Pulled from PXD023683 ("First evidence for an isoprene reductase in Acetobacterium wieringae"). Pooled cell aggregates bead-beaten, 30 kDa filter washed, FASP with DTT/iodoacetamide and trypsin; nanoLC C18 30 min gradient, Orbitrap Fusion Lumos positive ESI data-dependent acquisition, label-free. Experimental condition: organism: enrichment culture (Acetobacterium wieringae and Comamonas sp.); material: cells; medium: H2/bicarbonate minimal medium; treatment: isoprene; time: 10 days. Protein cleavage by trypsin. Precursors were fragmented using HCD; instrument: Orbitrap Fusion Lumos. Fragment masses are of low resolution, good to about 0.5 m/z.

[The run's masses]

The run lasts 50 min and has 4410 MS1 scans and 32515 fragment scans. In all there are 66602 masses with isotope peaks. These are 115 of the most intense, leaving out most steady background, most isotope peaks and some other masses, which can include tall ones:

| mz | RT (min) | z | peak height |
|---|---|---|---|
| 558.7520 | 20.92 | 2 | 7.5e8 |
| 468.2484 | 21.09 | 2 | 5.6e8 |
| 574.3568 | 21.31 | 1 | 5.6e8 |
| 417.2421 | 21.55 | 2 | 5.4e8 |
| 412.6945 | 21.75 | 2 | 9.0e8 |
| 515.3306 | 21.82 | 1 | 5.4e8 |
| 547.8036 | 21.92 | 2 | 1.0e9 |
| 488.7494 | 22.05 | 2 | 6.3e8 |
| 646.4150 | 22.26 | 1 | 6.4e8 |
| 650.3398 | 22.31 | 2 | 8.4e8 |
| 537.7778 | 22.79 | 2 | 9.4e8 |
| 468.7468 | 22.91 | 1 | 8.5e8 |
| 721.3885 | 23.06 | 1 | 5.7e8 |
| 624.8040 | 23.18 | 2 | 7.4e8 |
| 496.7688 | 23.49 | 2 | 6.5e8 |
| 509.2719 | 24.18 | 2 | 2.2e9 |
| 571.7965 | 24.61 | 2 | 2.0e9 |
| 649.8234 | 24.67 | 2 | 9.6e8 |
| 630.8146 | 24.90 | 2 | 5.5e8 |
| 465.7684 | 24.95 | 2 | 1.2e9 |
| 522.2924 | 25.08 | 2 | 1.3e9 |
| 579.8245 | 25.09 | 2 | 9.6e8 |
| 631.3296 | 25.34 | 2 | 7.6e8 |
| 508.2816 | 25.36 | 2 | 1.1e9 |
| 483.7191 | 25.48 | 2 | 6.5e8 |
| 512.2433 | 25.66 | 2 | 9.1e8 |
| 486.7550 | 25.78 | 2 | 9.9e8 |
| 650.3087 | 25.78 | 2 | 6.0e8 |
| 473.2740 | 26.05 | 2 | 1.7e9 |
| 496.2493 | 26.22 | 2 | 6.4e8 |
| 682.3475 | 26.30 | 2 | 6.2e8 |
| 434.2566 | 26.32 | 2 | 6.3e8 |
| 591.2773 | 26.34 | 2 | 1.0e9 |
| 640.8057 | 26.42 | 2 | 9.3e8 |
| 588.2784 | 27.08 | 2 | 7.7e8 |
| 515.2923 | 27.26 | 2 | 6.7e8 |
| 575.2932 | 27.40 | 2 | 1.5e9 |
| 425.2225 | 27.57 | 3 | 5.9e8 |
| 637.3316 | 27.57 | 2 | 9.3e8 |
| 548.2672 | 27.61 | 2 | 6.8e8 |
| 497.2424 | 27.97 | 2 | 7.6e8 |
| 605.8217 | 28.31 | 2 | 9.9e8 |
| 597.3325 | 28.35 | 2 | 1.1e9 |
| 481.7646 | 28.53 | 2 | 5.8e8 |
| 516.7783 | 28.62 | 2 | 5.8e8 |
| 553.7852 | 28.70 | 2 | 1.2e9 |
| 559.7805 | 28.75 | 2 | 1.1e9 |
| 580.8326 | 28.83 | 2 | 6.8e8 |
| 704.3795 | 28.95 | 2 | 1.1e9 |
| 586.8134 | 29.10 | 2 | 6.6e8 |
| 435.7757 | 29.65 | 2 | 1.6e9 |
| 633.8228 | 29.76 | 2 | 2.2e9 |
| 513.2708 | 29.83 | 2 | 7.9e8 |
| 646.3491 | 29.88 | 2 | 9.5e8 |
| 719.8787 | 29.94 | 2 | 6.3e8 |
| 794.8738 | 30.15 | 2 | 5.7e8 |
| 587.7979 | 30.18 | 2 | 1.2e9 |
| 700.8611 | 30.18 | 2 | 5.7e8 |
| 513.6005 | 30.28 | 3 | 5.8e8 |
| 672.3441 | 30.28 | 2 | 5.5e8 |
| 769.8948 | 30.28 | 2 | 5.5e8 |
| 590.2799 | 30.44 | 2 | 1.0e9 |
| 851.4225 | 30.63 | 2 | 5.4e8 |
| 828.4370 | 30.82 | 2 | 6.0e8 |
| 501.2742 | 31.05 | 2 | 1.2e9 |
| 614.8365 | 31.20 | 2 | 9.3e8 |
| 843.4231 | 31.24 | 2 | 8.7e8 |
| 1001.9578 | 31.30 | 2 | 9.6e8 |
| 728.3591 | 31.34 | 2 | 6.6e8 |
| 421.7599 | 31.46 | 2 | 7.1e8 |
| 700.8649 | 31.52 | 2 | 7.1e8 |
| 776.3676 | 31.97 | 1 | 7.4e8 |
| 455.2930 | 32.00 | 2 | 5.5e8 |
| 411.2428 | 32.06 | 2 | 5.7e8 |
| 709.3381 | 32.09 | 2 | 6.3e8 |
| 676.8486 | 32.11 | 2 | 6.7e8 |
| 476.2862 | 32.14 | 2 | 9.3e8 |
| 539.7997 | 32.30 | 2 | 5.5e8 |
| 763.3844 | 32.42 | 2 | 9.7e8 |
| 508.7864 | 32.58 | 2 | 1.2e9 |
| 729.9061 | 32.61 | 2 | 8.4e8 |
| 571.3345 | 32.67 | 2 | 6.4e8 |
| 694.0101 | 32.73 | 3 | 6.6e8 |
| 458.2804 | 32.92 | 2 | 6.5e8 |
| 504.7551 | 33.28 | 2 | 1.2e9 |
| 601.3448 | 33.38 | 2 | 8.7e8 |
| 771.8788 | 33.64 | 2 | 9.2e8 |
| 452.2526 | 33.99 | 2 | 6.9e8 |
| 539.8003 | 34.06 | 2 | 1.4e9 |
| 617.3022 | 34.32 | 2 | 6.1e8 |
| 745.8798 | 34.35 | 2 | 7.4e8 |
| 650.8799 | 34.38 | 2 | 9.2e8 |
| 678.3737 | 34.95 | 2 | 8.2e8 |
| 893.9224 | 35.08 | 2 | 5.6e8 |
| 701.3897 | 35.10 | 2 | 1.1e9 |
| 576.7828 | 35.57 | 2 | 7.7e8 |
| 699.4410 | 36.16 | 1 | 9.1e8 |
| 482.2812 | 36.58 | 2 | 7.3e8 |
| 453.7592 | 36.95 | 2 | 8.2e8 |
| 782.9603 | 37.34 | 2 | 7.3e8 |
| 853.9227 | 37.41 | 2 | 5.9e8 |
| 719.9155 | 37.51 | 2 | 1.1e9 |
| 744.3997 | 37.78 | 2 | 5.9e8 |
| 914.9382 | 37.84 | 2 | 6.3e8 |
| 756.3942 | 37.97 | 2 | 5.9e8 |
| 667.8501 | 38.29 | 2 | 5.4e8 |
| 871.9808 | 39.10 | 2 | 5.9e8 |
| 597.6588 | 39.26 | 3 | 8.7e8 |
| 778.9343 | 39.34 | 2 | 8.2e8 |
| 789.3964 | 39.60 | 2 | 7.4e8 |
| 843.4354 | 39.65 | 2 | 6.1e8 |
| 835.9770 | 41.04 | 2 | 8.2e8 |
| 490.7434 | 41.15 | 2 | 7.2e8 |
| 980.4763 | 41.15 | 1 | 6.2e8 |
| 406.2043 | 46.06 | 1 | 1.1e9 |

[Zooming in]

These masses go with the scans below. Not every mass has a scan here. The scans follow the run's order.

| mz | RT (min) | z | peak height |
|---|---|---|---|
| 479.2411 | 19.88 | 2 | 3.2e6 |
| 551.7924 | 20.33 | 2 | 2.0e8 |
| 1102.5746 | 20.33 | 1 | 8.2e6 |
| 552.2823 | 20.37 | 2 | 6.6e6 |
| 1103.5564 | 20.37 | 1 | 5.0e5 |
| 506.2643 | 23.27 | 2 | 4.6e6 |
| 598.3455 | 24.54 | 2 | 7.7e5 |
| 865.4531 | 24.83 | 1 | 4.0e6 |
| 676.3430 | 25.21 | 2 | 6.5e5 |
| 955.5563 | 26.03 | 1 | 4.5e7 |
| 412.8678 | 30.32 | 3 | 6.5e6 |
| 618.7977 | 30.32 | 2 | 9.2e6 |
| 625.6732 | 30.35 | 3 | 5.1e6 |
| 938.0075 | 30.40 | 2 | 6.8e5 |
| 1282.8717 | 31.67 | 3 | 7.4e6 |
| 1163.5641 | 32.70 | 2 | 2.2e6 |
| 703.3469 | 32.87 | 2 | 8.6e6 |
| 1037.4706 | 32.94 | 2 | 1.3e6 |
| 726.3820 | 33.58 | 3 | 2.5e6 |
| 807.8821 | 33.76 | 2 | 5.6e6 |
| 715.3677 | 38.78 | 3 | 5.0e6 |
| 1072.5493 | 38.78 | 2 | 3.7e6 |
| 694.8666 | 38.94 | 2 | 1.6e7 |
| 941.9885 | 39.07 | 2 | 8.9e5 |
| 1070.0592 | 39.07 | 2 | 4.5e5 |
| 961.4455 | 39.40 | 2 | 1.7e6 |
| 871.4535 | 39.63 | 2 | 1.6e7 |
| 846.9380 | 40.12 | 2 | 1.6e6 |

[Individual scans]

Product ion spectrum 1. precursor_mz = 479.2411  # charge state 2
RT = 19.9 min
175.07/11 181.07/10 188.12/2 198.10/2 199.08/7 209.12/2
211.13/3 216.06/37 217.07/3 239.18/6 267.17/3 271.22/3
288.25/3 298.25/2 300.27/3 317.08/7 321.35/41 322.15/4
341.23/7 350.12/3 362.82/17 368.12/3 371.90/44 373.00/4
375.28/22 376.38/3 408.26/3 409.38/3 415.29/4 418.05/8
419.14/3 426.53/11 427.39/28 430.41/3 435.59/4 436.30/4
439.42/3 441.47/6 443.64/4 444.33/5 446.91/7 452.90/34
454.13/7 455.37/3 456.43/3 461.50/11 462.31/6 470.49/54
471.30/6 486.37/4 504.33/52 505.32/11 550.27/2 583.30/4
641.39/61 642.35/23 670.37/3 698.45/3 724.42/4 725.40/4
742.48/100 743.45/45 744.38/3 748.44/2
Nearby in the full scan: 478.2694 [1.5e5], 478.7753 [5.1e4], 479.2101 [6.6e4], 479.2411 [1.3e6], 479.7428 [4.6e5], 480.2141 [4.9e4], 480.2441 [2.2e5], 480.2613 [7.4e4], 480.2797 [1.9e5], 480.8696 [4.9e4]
Assignment: SQTHESLR
Confidence in the match: high
Explained peaks: y1+ 175.07, a2+ 188.12, b2-H2O+ 198.10, b2-NH3+ 199.08, b2+ 216.06, y2-NH3+ 271.22, y2+ 288.25, b3+ 317.08, y5++ 321.35, y6-H2O++ 362.82, y6++ 371.90, y3+ 375.28, y3+ M+1 376.38, parent-H2O++ 470.49, y4-H2O+ 486.37, y4+ 504.33, y4+ M+1 505.32, b5+ 583.30, y5+ 641.39, y5+ M+1 642.35, b6+ 670.37, y6-H2O+ 724.42, y6+ 742.48, y6+ M+1 743.45

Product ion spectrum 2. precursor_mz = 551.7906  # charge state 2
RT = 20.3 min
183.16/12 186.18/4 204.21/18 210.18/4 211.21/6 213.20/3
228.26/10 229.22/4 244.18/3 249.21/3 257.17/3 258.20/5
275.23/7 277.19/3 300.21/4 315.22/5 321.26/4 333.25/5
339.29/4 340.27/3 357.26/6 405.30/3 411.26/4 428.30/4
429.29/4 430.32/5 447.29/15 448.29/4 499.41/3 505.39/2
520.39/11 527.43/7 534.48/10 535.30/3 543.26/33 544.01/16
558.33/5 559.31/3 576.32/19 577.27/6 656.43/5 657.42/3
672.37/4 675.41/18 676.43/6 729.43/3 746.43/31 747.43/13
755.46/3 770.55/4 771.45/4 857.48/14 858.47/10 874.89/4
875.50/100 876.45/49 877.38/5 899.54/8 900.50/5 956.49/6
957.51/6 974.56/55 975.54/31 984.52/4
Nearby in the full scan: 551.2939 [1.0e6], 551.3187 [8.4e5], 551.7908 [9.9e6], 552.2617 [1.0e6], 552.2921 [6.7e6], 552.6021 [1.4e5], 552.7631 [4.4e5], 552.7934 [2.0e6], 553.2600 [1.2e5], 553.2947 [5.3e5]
Assignment: KVEAVENEGK
Confidence in the match: high
Explained peaks: y2-H2O+ 186.18, y2+ 204.21, b2-H2O+ 210.18, b2-NH3+ 211.21, b2+ 228.26, y3-H2O+ 315.22, y3+ 333.25, b3-H2O+ 339.29, b3+ 357.26, b4-NH3+ 411.26, b4+ 428.30, y4-NH3+ 430.32, y4+ 447.29, y4+ M+1 448.29, a5+ 499.41, b5+ 527.43, parent-H2O++ 543.26, y5-H2O+ 558.33, y5+ 576.32, y5+ M+1 577.27, b6+ 656.43, y6+ 675.41, y6+ M+1 676.43, y7-NH3+ 729.43, y7+ 746.43, y7+ M+1 747.43, b7+ 770.55, y8-H2O+ 857.48, y8+ 875.50, y8+ M+1 876.45, b8+ 899.54, b8+ M+1 900.50, y9-NH3+ 957.51, y9+ 974.56, y9+ M+1 975.54

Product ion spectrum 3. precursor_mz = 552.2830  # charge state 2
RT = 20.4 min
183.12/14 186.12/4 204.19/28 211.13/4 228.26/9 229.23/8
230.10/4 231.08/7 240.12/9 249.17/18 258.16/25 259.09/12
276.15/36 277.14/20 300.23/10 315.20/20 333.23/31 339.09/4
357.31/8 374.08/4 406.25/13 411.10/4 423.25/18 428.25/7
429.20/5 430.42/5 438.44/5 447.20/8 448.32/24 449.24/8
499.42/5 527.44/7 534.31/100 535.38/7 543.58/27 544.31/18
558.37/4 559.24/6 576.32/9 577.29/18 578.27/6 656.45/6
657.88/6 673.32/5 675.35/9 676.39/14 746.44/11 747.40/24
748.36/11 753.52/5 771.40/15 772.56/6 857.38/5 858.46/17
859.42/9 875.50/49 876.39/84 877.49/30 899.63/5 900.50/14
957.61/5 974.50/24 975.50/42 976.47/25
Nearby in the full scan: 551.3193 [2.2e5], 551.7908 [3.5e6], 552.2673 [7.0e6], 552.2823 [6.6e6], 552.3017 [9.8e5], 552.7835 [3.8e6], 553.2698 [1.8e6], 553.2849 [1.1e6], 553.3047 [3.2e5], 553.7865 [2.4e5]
Compared with scan 2, the neutral mass is about 0.98 Da heavier. Recurring here: scan 2's b2+, b3+, b4+, b5+, b6+, y2+ and y3+.
Assignment: KVEAVEN(+0.98)EGK
Confidence in the match: high
Explained peaks: y2-H2O+ 186.12, y2+ 204.19, b2-NH3+ 211.13, b2+ 228.26, y3-H2O+ 315.20, y3+ 333.23, b3+ 357.31, b4+ 428.25, y4+ 448.32, y4+ M+1 449.24, a5+ 499.42, b5+ 527.44, parent-H2O++ 543.58, y5-H2O+ 559.24, y5+ 577.29, y5+ M+1 578.27, b6+ 656.45, y6+ 676.39, y7+ 747.40, y7+ M+1 748.36, b7-H2O+ 753.52, b7+ 771.40, b7+ M+1 772.56, y8-H2O+ 858.46, y8+ 876.39, y8+ M+1 877.49, b8+ 900.50, y9+ 975.50, y9+ M+1 976.47

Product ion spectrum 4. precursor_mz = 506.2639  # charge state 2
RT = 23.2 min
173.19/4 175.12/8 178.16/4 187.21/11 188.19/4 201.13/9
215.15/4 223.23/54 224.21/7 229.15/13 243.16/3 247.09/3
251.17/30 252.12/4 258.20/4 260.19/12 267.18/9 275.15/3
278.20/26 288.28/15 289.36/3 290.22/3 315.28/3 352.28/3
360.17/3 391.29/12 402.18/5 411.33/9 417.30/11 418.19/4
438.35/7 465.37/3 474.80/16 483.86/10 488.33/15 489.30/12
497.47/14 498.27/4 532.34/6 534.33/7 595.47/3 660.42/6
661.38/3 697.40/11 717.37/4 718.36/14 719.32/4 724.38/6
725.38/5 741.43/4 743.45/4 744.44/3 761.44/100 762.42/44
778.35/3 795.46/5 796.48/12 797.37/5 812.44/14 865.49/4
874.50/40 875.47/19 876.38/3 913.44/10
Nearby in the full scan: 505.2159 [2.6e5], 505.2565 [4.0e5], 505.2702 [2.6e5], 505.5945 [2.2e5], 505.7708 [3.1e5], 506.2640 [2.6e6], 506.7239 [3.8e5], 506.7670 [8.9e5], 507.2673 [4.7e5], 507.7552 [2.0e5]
Assignment: HITQDELR
Confidence in the match: high
Explained peaks: y1+ 175.12, a2+ 223.23, b2+ 251.17, y2+ 288.28, b3+ 352.28, y3+ 417.30, y3+ M+1 418.19, parent-H2O++ 497.47, y4+ 532.34, b5+ 595.47, y5+ 660.42, y5+ M+1 661.38, b6+ 724.38, y6-H2O+ 743.45, y6+ 761.44, y6+ M+1 762.42, y7+ 874.50, y7+ M+1 875.47

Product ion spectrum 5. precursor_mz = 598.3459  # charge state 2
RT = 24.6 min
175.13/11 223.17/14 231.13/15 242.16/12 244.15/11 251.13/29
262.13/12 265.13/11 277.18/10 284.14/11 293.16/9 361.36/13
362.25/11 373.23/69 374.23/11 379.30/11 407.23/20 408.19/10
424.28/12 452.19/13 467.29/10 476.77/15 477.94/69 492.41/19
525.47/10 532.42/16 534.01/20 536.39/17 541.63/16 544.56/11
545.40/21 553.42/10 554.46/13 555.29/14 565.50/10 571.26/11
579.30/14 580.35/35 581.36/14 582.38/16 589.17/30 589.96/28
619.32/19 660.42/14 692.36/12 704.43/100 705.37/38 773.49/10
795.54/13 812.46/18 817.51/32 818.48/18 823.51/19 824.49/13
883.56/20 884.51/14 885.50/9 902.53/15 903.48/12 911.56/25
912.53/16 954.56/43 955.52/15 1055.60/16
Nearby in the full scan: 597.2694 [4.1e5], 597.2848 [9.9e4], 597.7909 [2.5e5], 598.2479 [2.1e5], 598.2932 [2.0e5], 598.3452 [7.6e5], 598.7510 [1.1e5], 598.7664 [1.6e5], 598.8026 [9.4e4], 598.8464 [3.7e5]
Assignment: IKHLPAYPEK
Confidence in the match: high
Explained peaks: b2+ 242.16, b3-H2O+ 361.36, y3+ 373.23, y3+ M+1 374.23, b3+ 379.30, y8++ 477.94, b4+ 492.41, y4+ 536.39, parent-H2O++ 589.17, b6+ 660.42, y6+ 704.43, y6+ M+1 705.37, a7+ 795.54, y7+ 817.51, y7+ M+1 818.48, b7+ 823.51, b7+ M+1 824.49, b8-H2O+ 902.53, y8+ 954.56, y8+ M+1 955.52

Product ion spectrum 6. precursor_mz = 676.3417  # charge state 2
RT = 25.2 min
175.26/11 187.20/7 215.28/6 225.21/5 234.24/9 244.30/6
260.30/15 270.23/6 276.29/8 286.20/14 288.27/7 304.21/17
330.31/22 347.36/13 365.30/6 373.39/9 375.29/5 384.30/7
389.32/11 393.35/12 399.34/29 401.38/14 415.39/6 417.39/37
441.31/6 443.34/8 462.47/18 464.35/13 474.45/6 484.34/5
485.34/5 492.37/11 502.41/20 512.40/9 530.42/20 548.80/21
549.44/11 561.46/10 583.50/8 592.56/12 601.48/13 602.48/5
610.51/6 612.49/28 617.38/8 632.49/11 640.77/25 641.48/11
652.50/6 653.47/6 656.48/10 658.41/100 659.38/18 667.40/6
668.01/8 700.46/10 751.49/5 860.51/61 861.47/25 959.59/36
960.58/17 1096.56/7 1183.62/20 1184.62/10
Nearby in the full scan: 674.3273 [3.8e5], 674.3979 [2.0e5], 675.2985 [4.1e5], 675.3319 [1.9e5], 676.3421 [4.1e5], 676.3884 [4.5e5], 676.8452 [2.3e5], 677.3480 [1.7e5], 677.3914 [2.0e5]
Assignment: APSHVC(+57.02)VVTPER
Confidence in the match: high
Explained peaks: y1+ 175.26, y2-H2O+ 286.20, y2+ 304.21, a4+ 365.30, b4-H2O+ 375.29, y3-NH3+ 384.30, b4+ 393.35, y3+ 401.38, a5+ 464.35, b5-H2O+ 474.45, y4-H2O+ 484.34, b5+ 492.37, y4+ 502.41, y9++ 548.80, y10++ 592.56, y5+ 601.48, y5+ M+1 602.48, b6+ 652.50, parent-H2O++ 667.40, y6+ 700.46, b7+ 751.49, y7+ 860.51, y7+ M+1 861.47, y8+ 959.59, y8+ M+1 960.58, y9+ 1096.56, y10+ 1183.62, y10+ M+1 1184.62

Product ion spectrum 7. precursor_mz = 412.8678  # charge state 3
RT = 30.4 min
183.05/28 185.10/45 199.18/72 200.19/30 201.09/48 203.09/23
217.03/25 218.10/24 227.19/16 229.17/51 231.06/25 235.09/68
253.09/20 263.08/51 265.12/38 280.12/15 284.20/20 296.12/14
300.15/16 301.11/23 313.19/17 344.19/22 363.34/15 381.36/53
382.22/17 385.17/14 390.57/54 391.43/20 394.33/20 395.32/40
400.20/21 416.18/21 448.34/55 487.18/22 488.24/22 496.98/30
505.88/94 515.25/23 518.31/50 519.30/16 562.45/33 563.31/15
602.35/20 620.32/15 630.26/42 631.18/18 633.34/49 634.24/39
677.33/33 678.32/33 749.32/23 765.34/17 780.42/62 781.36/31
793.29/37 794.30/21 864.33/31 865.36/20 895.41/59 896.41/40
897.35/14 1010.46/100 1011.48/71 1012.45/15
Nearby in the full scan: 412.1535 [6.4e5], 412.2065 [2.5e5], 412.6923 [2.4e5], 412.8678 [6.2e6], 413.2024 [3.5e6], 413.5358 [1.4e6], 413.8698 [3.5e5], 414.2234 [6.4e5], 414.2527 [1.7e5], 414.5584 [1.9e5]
Assignment: ILDDFDHYAK
Confidence in the match: high
Explained peaks: a2+ 199.18, b2+ 227.19, y3+ 381.36, y3+ M+1 382.22, y6++ 390.57, y7++ 448.34, y8++ 505.88, y4+ 518.31, y4+ M+1 519.30, y9++ 562.45, y5+ 633.34, y6+ 780.42, y6+ M+1 781.36, y7+ 895.41, y7+ M+1 896.41, y8+ 1010.46, y8+ M+1 1011.48

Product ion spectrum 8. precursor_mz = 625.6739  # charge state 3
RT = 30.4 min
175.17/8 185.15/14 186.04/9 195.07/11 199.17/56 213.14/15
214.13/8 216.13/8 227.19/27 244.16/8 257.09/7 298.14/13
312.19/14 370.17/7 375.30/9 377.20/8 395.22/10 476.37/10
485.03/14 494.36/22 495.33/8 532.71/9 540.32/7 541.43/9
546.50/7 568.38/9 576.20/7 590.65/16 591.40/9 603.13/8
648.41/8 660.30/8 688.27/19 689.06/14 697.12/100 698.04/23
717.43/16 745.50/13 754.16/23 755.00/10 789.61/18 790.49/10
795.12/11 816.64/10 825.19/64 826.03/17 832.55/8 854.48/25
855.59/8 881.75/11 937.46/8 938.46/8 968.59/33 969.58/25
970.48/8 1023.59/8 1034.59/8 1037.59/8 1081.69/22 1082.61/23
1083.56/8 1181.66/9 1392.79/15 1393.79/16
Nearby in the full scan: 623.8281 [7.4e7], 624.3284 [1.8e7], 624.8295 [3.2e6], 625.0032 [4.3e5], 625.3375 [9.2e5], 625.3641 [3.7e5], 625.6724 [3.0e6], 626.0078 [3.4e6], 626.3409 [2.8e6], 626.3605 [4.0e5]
Assignment: IIAANPDVINHNVETVR
Confidence in the match: high
Explained peaks: y1+ 175.17, b4++ 185.15, a2+ 199.17, b2+ 227.19, b3+ 298.14, y3+ 375.30, y8++ 485.03, y9++ 541.43, y11++ 648.41, y12++ 697.12, y6+ 717.43, y13++ 754.16, y14++ 789.61, y15++ 825.19, y7+ 854.48, y7+ M+1 855.59, y16++ 881.75, y8+ 968.59, y8+ M+1 969.58, y9+ 1081.69, y12+ 1392.79, y12+ M+1 1393.79

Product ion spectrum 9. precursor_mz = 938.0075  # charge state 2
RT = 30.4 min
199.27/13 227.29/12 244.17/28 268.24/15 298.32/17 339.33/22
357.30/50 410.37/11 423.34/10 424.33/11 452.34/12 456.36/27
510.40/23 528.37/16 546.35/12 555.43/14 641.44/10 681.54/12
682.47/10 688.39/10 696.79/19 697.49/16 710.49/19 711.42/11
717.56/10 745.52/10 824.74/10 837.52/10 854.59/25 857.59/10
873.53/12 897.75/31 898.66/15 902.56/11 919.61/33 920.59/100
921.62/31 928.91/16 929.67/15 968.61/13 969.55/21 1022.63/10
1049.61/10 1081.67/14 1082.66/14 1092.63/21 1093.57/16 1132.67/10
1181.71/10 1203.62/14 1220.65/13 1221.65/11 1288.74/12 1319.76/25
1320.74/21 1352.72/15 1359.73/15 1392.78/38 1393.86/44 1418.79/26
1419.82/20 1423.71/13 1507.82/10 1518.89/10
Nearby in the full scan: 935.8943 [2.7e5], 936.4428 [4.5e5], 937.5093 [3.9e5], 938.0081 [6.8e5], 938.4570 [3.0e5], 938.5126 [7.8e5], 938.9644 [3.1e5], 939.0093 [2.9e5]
Same neutral mass as scan 8, in a different charge state and at about the same time. Recurring here: scan 8's b2+, b3+, y6+, y7+, y8+, y9+ and y12+.
Assignment: IIAANPDVINHNVETVR
Confidence in the match: fairly high
Explained peaks: a2+ 199.27, b2+ 227.29, b3+ 298.32, y3-H2O+ 357.30, y6+ 717.56, y7-NH3+ 837.52, y7+ 854.59, parent-H2O++ 928.91, y8+ 968.61, y9+ 1081.67, y12+ 1392.78

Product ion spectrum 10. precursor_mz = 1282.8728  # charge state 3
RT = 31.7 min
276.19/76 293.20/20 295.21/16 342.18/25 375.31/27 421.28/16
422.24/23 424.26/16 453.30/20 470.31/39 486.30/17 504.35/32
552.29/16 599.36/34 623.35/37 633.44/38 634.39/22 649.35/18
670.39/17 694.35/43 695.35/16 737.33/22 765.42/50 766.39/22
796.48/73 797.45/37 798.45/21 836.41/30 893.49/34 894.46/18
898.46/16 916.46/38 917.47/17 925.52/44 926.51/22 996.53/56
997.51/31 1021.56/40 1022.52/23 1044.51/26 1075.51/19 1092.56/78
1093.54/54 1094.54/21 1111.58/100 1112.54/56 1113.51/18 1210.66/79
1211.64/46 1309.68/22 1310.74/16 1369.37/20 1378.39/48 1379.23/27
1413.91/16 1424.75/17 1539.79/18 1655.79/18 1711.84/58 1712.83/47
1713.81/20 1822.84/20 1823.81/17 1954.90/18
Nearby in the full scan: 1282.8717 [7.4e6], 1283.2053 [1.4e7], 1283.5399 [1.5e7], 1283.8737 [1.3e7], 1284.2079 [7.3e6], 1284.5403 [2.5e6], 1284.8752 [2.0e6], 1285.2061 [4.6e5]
Assignment: MYEQAAAQQAPDEQETTDQGDDDVVDAEYEEVKE
Confidence in the match: high
Explained peaks: y2+ 276.19, b2+ 295.21, y3+ 375.31, b3+ 424.26, y4-H2O+ 486.30, y4+ 504.35, b4+ 552.29, b5+ 623.35, y5+ 633.44, b6+ 694.35, b6+ M+1 695.35, a7+ 737.33, b7+ 765.42, b7+ M+1 766.39, y6+ 796.48, y6+ M+1 797.45, b8+ 893.49, b8+ M+1 894.46, y7+ 925.52, y7+ M+1 926.51, y8+ 996.53, y8+ M+1 997.51, b9+ 1021.56, b9+ M+1 1022.52, b10-NH3+ 1075.51, b10+ 1092.56, b10+ M+1 1093.54, y9+ 1111.58, y9+ M+1 1112.54, y10+ 1210.66, y10+ M+1 1211.64, y11+ 1309.68, y11+ M+1 1310.74, y24++ 1378.39, y25++ 1413.91, y12+ 1424.75, y13+ 1539.79, y15+ 1711.84, y15+ M+1 1712.83, y16-NH3+ 1822.84, y16-NH3+ M+1 1823.81, y17+ 1954.90

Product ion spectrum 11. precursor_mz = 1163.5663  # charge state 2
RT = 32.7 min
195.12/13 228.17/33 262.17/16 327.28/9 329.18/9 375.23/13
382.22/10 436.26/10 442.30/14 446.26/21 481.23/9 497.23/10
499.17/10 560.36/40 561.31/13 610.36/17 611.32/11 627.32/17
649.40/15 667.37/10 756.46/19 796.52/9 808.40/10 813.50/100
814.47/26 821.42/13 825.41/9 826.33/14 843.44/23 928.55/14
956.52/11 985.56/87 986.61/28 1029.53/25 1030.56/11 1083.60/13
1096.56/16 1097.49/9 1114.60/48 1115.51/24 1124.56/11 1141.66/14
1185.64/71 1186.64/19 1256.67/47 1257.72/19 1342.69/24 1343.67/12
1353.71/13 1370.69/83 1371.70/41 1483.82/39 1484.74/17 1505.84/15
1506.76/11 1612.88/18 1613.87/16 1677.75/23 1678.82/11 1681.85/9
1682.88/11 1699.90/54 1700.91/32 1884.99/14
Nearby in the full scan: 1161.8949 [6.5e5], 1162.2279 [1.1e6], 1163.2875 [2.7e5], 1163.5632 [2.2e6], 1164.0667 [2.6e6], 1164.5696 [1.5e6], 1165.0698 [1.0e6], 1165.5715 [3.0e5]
Assignment: INVDGQSEINAAEGDGPVNALDK
Confidence in the match: high
Explained peaks: b2+ 228.17, y2+ 262.17, b3+ 327.28, y3+ 375.23, b4+ 442.30, y4+ 446.26, b5-H2O+ 481.23, b5+ 499.17, y5+ 560.36, y5+ M+1 561.31, b6-NH3+ 610.36, b6+ 627.32, y7+ 756.46, y8-NH3+ 796.52, y8+ 813.50, y8+ M+1 814.47, b8-H2O+ 825.41, b8-NH3+ 826.33, b8+ 843.44, y9+ 928.55, b9+ 956.52, y10+ 985.56, y10+ M+1 986.61, y11-H2O+ 1096.56, y11-H2O+ M+1 1097.49, y11+ 1114.60, y11+ M+1 1115.51, b11-NH3+ 1124.56, b11+ 1141.66, y12+ 1185.64, y12+ M+1 1186.64, y13+ 1256.67, y13+ M+1 1257.72, y14-NH3+ 1353.71, y14+ 1370.69, y14+ M+1 1371.70, y15+ 1483.82, y15+ M+1 1484.74, y16+ 1612.88, y16+ M+1 1613.87, y17-H2O+ 1681.85, y17-NH3+ 1682.88, y17+ 1699.90, y17+ M+1 1700.91, y19+ 1884.99

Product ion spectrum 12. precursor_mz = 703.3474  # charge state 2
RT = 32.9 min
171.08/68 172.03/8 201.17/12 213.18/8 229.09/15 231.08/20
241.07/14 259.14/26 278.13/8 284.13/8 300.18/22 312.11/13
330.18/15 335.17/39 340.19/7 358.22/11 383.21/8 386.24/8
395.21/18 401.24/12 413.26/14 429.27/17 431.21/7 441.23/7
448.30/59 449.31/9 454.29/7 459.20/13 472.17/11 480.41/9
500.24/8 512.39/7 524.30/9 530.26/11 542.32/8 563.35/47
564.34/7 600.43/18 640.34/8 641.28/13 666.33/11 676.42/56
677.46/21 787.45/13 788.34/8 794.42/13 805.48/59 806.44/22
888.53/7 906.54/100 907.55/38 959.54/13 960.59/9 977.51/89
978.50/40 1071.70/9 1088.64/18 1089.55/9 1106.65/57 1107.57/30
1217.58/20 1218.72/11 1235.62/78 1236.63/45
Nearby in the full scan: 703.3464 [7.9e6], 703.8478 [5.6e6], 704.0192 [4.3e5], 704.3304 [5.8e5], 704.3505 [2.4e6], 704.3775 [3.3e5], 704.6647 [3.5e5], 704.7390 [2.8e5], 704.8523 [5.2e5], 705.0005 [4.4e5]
Assignment: AVEEATELDLGMK
Confidence in the match: high
Explained peaks: b2+ 171.08, y2+ 278.13, b3+ 300.18, y3+ 335.17, a4+ 401.24, b4+ 429.27, y4-NH3+ 431.21, y4+ 448.30, y4+ M+1 449.31, y9-H2O++ 480.41, b5+ 500.24, y5+ 563.35, y5+ M+1 564.34, y6+ 676.42, y6+ M+1 677.46, y7-H2O+ 787.45, y7-H2O+ M+1 788.34, y7+ 805.48, y7+ M+1 806.44, y8-H2O+ 888.53, y8+ 906.54, y8+ M+1 907.55, y9-H2O+ 959.54, y9-H2O+ M+1 960.59, y9+ 977.51, y9+ M+1 978.50, b10+ 1071.70, y10+ 1106.65, y10+ M+1 1107.57, y11-H2O+ 1217.58, y11-H2O+ M+1 1218.72, y11+ 1235.62, y11+ M+1 1236.63

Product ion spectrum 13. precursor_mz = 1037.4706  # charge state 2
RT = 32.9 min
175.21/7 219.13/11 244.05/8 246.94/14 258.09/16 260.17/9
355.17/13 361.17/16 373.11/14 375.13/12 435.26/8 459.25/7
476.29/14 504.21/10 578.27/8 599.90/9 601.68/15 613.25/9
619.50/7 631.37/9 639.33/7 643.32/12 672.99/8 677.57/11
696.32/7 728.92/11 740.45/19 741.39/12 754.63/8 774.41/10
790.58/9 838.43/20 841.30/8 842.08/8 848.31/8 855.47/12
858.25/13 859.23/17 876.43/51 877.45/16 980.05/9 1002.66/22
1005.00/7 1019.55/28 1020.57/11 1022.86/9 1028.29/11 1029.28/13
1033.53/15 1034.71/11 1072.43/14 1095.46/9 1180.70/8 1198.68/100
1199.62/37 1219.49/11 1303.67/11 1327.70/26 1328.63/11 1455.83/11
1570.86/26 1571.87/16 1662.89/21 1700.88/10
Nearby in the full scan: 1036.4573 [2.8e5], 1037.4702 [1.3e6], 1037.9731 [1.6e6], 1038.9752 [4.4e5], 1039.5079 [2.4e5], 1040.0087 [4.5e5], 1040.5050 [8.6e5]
Assignment: DMQEDKEPVFDTYDTIK
Confidence in the match: high
Explained peaks: a2+ 219.13, y2+ 260.17, y3+ 361.17, b3+ 375.13, y4-NH3+ 459.25, y4+ 476.29, b4+ 504.21, y10++ 599.90, y5+ 639.33, y6+ 740.45, y6+ M+1 741.39, y7-NH3+ 838.43, a7+ 848.31, y7+ 855.47, b7-NH3+ 859.23, b7+ 876.43, b7+ M+1 877.45, y16++ 980.05, y8+ 1002.66, b9+ 1072.43, y10-H2O+ 1180.70, y10+ 1198.68, y10+ M+1 1199.62, b10+ 1219.49, y11+ 1327.70, y11+ M+1 1328.63, y12+ 1455.83, y13+ 1570.86, y13+ M+1 1571.87

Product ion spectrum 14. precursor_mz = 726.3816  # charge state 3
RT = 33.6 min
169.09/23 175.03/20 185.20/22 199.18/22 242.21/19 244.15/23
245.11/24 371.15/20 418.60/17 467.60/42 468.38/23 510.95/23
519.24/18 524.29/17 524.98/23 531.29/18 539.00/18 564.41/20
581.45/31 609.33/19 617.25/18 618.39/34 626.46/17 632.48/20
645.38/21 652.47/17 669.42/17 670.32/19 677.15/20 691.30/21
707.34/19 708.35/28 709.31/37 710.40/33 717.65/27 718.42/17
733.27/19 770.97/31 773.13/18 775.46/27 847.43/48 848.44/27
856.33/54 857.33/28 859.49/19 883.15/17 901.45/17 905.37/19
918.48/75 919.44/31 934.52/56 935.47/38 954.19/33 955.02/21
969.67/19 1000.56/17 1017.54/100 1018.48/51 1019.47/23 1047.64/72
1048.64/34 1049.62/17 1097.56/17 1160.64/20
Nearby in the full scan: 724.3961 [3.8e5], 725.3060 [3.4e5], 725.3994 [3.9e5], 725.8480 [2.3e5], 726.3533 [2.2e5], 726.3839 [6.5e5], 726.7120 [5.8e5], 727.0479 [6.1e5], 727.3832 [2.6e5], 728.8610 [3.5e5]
Assignment: VIQNHDINLIVANDELNSR
Confidence in the match: high
Explained peaks: y1+ 175.03, a2+ 185.20, y2-H2O+ 244.15, y2-NH3+ or y4++ 245.11, b9++ 524.29, a5+ 564.41, y5+ 618.39, b6+ 707.34, y6+ 733.27, y7+ 847.43, y7+ M+1 848.44, y8-NH3+ or b16++ 901.45, y8+ 918.48, y8+ M+1 919.44, b8+ 934.52, b8+ M+1 935.47, y9-NH3+ 1000.56, y9+ 1017.54, y9+ M+1 1018.48, b9+ 1047.64, b9+ M+1 1048.64, b10+ 1160.64

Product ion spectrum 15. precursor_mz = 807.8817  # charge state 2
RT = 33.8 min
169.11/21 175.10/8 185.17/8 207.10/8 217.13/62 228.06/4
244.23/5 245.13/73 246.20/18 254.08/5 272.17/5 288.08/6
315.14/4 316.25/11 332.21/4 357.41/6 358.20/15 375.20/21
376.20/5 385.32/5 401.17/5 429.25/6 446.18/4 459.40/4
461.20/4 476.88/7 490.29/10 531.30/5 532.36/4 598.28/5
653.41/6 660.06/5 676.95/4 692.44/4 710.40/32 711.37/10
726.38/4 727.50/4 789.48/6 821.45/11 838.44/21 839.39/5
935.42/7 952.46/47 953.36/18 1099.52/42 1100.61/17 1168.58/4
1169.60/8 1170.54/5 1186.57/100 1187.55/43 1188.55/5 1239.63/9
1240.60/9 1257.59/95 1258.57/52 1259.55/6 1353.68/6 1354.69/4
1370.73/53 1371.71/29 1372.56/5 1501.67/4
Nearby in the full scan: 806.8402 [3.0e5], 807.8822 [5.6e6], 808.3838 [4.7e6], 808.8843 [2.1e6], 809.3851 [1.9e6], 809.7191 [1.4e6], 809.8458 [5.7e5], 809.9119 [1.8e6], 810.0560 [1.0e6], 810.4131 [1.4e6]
Assignment: IMIASFNQGYDEAR
Confidence in the match: high
Explained peaks: y1+ 175.10, a2+ 217.13, b2+ 245.13, y2+ 246.20, b3+ or y3-NH3+ 358.20, y3+ 375.20, y3+ M+1 376.20, b4+ 429.25, y8++ 476.88, y4+ 490.29, y5+ 653.41, y6-H2O+ 692.44, y6+ 710.40, y6+ M+1 711.37, y7-NH3+ 821.45, y7+ 838.44, y7+ M+1 839.39, y8-NH3+ 935.42, y8+ 952.46, y8+ M+1 953.36, y9+ 1099.52, y9+ M+1 1100.61, y10-H2O+ 1168.58, y10-NH3+ 1169.60, y10-NH3+ M+1 1170.54, y10+ 1186.57, y10+ M+1 1187.55, y11-H2O+ 1239.63, b11+ 1240.60, y11+ 1257.59, y11+ M+1 1258.57, y12-NH3+ 1353.68, y12-NH3+ M+1 1354.69, y12+ 1370.73, y12+ M+1 1371.71, y13+ 1501.67

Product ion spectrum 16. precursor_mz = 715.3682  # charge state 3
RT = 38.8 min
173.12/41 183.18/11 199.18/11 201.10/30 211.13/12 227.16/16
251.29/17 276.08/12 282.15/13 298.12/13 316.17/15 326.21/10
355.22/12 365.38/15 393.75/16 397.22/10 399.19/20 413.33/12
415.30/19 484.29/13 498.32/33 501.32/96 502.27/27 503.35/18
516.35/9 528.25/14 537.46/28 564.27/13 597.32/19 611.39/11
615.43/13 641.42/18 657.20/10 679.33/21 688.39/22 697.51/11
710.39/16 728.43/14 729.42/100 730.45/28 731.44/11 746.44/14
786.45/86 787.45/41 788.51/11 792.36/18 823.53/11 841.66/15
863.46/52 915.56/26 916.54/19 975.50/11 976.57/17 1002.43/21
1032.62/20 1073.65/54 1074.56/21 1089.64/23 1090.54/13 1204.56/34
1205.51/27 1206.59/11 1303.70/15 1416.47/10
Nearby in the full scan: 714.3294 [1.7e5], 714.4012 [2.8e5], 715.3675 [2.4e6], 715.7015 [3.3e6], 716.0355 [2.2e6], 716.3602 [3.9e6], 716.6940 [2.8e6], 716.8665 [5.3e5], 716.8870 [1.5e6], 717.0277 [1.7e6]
Assignment: TVDTVVLLVDSSEGPMPQTR
Confidence in the match: high
Explained peaks: a2+ 173.12, b2-H2O+ 183.18, b2+ 201.10, y4++ 251.29, y2+ 276.08, b3-H2O+ 298.12, b3+ 316.17, y6++ 365.38, y7++ 393.75, b4-H2O+ 399.19, y4-NH3+ 484.29, b5-H2O+ 498.32, y4+ 501.32, y4+ M+1 502.27, b5+ 516.35, b10++ 528.25, b6-H2O+ 597.32, b6+ or b12++ 615.43, b7-H2O+ 710.39, b7+ 728.43, y6+ 729.42, y6+ M+1 730.45, y7+ 786.45, y7+ M+1 787.45, b8-H2O+ 823.53, b8+ 841.66, b19-H2O++ 976.57, y9+ 1002.43, y10+ 1089.64, y10+ M+1 1090.54, y11+ 1204.56, y11+ M+1 1205.51, y12+ 1303.70

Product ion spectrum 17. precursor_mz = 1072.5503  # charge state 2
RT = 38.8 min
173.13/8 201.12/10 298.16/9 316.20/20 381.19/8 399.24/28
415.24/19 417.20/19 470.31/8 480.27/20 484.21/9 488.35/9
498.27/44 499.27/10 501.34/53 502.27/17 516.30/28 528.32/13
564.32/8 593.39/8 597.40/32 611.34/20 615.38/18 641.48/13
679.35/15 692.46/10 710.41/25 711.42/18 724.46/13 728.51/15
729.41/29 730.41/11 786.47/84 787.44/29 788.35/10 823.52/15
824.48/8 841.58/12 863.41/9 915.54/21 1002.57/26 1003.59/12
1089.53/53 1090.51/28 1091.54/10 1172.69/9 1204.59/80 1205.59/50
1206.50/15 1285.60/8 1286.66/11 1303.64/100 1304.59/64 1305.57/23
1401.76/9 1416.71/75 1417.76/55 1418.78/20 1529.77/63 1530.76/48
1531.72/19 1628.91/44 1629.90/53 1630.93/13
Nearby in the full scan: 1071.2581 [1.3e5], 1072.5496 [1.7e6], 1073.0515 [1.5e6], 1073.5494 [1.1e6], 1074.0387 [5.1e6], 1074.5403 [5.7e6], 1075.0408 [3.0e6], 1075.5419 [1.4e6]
The same neutral mass as scan 16, in a different charge state and at about the same time. The peaks in common include scan 16's b8+, y4+, y6+, y7+, y9+, y10+, y11+ and y12+.
Assignment: TVDTVVLLVDSSEGPMPQTR
Confidence in the match: high
Explained peaks: a2+ 173.13, b2+ 201.12, b3-H2O+ 298.16, b3+ 316.20, b4-H2O+ 399.24, b4+ 417.20, y4-NH3+ 484.21, a5+ 488.35, b5-H2O+ 498.27, b5-H2O+ M+1 499.27, y4+ 501.34, y4+ M+1 502.27, b5+ 516.30, b6-H2O+ 597.40, b6+ 615.38, b7-H2O+ 710.41, b7+ 728.51, y6+ 729.41, y6+ M+1 730.41, y7+ 786.47, y7+ M+1 787.44, b8-H2O+ 823.52, b8-H2O+ M+1 824.48, b8+ 841.58, y8+ 915.54, y9+ 1002.57, y9+ M+1 1003.59, y10+ 1089.53, y10+ M+1 1090.51, y11+ 1204.59, y11+ M+1 1205.59, y12-H2O+ 1285.60, y12-NH3+ 1286.66, y12+ 1303.64, y12+ M+1 1304.59, y13+ 1416.71, y13+ M+1 1417.76, y14+ 1529.77, y14+ M+1 1530.76, y15+ 1628.91, y15+ M+1 1629.90

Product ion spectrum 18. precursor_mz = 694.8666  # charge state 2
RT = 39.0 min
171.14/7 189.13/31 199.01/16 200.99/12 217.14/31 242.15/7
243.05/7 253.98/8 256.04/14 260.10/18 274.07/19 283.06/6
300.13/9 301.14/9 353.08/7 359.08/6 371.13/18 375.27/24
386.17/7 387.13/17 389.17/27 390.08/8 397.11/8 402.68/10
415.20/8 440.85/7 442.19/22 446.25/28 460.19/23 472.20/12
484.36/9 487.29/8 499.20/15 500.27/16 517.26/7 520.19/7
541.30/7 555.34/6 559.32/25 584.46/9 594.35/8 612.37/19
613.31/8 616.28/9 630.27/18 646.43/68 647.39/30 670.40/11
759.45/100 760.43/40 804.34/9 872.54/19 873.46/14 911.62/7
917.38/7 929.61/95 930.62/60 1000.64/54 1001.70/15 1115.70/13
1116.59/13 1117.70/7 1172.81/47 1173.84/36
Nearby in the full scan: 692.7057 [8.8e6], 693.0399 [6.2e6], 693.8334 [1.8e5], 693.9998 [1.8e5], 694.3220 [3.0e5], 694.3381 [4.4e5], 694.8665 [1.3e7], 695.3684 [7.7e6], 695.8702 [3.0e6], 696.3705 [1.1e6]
Assignment: DTGDAGLISLADLK
Confidence in the match: high
Explained peaks: a2+ 189.13, b2-H2O+ 199.01, b2+ 217.14, y2-H2O+ 242.15, b3-H2O+ 256.04, y2+ 260.10, b3+ 274.07, b4-H2O+ 371.13, y3+ 375.27, b4+ 389.17, b4+ M+1 390.08, b5-H2O+ 442.19, y4+ 446.25, b5+ 460.19, b6-H2O+ 499.20, b6+ 517.26, y5-H2O+ 541.30, y5+ 559.32, b7-H2O+ 612.37, b7-H2O+ M+1 613.31, b7+ 630.27, y6+ 646.43, y6+ M+1 647.39, y7+ 759.45, y7+ M+1 760.43, y8+ 872.54, y9-H2O+ 911.62, y9+ 929.61, y9+ M+1 930.62, y10+ 1000.64, y10+ M+1 1001.70, y11+ 1115.70, y12+ 1172.81, y12+ M+1 1173.84

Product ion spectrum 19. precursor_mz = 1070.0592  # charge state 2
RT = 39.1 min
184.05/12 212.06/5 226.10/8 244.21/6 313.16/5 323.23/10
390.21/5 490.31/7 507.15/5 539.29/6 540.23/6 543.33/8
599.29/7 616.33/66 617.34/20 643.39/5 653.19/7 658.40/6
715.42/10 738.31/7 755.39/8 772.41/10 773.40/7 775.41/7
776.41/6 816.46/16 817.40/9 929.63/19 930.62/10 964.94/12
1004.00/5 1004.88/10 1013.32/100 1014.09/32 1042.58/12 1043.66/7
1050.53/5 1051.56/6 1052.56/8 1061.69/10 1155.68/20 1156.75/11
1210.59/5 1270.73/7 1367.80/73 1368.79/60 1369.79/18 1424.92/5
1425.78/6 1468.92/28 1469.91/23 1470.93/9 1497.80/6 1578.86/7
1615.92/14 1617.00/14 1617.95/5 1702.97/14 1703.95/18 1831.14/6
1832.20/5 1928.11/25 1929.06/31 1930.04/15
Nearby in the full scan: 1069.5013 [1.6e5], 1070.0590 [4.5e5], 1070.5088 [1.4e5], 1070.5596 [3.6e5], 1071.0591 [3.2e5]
Assignment: NPPQSFTPDLIITVPETNR
Confidence in the match: high
Explained peaks: a2+ 184.05, b2+ 212.06, y3+ 390.21, b5-NH3+ 507.15, y5-NH3+ 599.29, y5+ 616.33, y5+ M+1 617.34, a6+ 643.39, y6+ 715.42, b7-NH3+ 755.39, b7+ 772.41, y7+ 816.46, y7+ M+1 817.40, y8+ 929.63, y8+ M+1 930.62, y17++ 964.94, y18++ 1013.32, y9+ 1042.58, y9+ M+1 1043.66, y10+ 1155.68, y10+ M+1 1156.75, b11+ 1210.59, y11+ 1270.73, y12+ 1367.80, y12+ M+1 1368.79, b13+ 1424.92, y13+ 1468.92, y13+ M+1 1469.91, y14+ 1615.92, y14+ M+1 1617.00, y15+ 1702.97, y15+ M+1 1703.95, y16+ 1831.14, y16+ M+1 1832.20, y17+ 1928.11, y17+ M+1 1929.06

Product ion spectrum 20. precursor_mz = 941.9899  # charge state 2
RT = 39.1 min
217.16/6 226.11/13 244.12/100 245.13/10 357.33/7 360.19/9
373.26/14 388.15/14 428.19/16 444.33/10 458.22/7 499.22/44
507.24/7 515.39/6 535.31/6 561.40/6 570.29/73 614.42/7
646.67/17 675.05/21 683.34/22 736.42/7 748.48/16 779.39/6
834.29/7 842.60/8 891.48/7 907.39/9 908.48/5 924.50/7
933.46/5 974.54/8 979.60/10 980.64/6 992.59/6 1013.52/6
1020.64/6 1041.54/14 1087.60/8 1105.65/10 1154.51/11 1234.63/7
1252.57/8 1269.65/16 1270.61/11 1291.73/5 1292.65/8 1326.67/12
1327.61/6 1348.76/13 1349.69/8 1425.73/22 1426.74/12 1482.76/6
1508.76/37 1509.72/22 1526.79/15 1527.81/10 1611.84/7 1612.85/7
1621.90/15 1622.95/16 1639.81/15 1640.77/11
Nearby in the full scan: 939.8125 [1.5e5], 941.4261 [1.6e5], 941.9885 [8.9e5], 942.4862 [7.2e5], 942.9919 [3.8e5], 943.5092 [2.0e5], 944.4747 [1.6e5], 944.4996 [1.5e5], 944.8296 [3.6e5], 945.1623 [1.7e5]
Assignment: (-17.03)-QYIFGPNTHLDGVTIPK
Confidence in the match: high
Explained peaks: y2-H2O+ 226.11, y2+ 244.12, y3+ 357.33, a3+ 360.19, b3+ 388.15, y4+ 458.22, a4+ 507.24, b4+ 535.31, y6+ 614.42, y12++ 646.67, y13++ 675.05, y14++ 748.48, y8+ 842.60, y9+ 979.60, y9+ M+1 980.64, a9+ 1013.52, b9+ 1041.54, b10+ 1154.51, b11-NH3+ 1252.57, b11+ 1269.65, b11+ M+1 1270.61, y12+ 1291.73, b12+ 1326.67, b12+ M+1 1327.61, y13+ 1348.76, y13+ M+1 1349.69, b13+ 1425.73, b13+ M+1 1426.74, b14-H2O+ 1508.76, b14+ 1526.79, b14+ M+1 1527.81, a15+ 1611.84, b15-H2O+ 1621.90, b15-H2O+ M+1 1622.95, b15+ 1639.81, b15+ M+1 1640.77

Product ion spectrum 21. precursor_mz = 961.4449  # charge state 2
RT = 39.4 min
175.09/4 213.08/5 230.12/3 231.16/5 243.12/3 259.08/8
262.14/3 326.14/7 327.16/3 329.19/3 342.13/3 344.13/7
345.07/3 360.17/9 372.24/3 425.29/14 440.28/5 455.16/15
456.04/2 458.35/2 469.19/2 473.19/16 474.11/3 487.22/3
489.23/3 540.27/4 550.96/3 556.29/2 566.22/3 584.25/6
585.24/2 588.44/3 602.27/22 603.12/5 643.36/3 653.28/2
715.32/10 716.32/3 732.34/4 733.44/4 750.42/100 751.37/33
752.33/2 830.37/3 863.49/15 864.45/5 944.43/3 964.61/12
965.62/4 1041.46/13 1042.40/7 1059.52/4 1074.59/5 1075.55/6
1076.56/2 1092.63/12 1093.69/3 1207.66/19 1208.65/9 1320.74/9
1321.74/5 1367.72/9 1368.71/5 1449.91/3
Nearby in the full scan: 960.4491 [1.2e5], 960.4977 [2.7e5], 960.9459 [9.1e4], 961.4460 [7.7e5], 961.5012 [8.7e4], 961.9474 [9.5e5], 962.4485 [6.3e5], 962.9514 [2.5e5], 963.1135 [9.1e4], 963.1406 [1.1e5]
Assignment: (-17.03)-QMTEELDQTIPLDYSR
Confidence in the match: high
Explained peaks: y1+ 175.09, b2+ 243.12, y2+ 262.14, b3-H2O+ 326.14, b3+ 344.13, y3+ 425.29, b4-H2O+ 455.16, b4-H2O+ M+1 456.04, b4+ 473.19, b4+ M+1 474.11, y4+ 540.27, b5-H2O+ 584.25, b5+ 602.27, b5+ M+1 603.12, y5+ 653.28, b6+ 715.32, b6+ M+1 716.32, y6-H2O+ 732.34, y6-NH3+ 733.44, y6+ 750.42, y6+ M+1 751.37, b7+ 830.37, y7+ 863.49, y7+ M+1 864.45, y8+ 964.61, y8+ M+1 965.62, b9-H2O+ 1041.46, b9+ 1059.52, y9-H2O+ 1074.59, y9-NH3+ 1075.55, y9-NH3+ M+1 1076.56, y9+ 1092.63, y9+ M+1 1093.69, y10+ 1207.66, y10+ M+1 1208.65, y11+ 1320.74, y11+ M+1 1321.74, y12+ 1449.91

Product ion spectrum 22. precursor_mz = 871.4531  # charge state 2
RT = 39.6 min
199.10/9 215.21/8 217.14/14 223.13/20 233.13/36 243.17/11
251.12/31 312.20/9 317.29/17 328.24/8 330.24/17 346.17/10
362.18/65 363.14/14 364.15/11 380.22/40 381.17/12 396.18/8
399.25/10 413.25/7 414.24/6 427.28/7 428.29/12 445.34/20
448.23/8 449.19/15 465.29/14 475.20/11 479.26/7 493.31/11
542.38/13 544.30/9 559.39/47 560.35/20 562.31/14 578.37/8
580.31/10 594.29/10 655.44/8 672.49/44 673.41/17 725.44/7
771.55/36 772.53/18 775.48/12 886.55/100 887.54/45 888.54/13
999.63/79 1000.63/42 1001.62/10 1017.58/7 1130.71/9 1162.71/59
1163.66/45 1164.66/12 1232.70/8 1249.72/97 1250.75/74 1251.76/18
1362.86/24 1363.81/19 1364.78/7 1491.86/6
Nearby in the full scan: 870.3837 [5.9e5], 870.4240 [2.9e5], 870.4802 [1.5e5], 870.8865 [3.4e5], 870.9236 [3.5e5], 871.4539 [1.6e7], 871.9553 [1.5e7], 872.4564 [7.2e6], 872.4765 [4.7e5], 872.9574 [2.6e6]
Assignment: YSELSYIDVLNQGLK
Confidence in the match: high
Explained peaks: a2+ 223.13, b2-H2O+ 233.13, y2-NH3+ 243.17, b2+ 251.12, y3+ 317.29, b3-H2O+ 362.18, b3-H2O+ M+1 363.14, b3+ 380.22, b3+ M+1 381.17, y4-H2O+ 427.28, y4-NH3+ 428.29, y4+ 445.34, a4+ 465.29, b4-H2O+ 475.20, b4+ 493.31, y5-NH3+ 542.38, y5+ 559.39, y5+ M+1 560.35, b5-H2O+ 562.31, b5+ 580.31, y6-NH3+ 655.44, y6+ 672.49, y6+ M+1 673.41, b6-H2O+ 725.44, y7+ 771.55, y7+ M+1 772.53, y8+ 886.55, y8+ M+1 887.54, y9+ 999.63, y9+ M+1 1000.63, y10+ 1162.71, y10+ M+1 1163.66, y11-NH3+ 1232.70, y11+ 1249.72, y11+ M+1 1250.75, y12+ 1362.86, y12+ M+1 1363.81, y13+ 1491.86

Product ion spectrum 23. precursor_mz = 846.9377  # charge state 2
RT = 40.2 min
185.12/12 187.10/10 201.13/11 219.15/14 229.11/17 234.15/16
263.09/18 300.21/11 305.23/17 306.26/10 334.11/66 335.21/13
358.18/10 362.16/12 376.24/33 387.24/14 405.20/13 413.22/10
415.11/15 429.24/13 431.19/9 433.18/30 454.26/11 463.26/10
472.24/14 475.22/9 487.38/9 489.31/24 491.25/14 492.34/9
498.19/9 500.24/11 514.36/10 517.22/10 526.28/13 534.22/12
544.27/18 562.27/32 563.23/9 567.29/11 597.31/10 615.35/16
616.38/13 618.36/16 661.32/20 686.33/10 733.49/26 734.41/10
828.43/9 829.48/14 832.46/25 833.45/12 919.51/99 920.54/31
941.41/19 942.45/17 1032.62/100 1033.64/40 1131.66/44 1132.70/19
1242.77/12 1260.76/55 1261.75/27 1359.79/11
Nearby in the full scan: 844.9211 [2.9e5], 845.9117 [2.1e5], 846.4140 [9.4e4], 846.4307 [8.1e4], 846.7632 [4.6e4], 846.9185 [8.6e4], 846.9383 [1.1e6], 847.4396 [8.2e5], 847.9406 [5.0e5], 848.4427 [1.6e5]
Assignment: ADFVEVLSVDELAASK
Confidence in the match: high
Explained peaks: b2+ 187.10, y2+ 234.15, y3+ 305.23, b3+ 334.11, y4+ 376.24, a4+ 405.20, b4+ 433.18, y5+ 489.31, a5+ 534.22, b5-H2O+ 544.27, b5+ 562.27, b5+ M+1 563.23, y6+ 618.36, b6+ 661.32, y7+ 733.49, y7+ M+1 734.41, y8+ 832.46, y8+ M+1 833.45, y9+ 919.51, y9+ M+1 920.54, y10+ 1032.62, y10+ M+1 1033.64, y11+ 1131.66, y11+ M+1 1132.70, y12+ 1260.76, y12+ M+1 1261.75, y13+ 1359.79

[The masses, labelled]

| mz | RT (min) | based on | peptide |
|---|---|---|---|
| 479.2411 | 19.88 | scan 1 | SQTHESLR |
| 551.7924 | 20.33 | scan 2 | KVEAVENEGK |
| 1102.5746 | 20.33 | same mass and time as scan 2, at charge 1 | KVEAVENEGK |
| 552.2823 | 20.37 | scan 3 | KVEAVEN(+0.98)EGK |
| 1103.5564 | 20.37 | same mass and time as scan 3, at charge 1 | KVEAVEN(+0.98)EGK |
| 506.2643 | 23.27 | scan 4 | HITQDELR |
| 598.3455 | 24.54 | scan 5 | IKHLPAYPEK |
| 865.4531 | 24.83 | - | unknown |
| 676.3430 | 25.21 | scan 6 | APSHVC(+57.02)VVTPER |
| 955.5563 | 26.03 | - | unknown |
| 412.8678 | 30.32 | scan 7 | ILDDFDHYAK |
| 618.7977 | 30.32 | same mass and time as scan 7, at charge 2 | ILDDFDHYAK |
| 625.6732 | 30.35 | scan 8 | IIAANPDVINHNVETVR |
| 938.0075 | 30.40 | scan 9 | IIAANPDVINHNVETVR |
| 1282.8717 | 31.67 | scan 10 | MYEQAAAQQAPDEQETTDQGDDDVVDAEYEEVKE |
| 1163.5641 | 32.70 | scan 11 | INVDGQSEINAAEGDGPVNALDK |
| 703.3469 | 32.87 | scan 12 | AVEEATELDLGMK |
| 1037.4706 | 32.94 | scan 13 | DMQEDKEPVFDTYDTIK |
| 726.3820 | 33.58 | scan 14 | VIQNHDINLIVANDELNSR |
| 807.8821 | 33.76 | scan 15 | IMIASFNQGYDEAR |
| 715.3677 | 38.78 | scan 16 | TVDTVVLLVDSSEGPMPQTR |
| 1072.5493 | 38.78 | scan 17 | TVDTVVLLVDSSEGPMPQTR |
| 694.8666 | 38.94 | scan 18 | DTGDAGLISLADLK |
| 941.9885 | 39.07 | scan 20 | (-17.03)-QYIFGPNTHLDGVTIPK |
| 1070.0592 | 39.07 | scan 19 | NPPQSFTPDLIITVPETNR |
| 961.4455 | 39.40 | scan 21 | (-17.03)-QMTEELDQTIPLDYSR |
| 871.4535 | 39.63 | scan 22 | YSELSYIDVLNQGLK |
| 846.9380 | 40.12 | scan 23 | ADFVEVLSVDELAASK |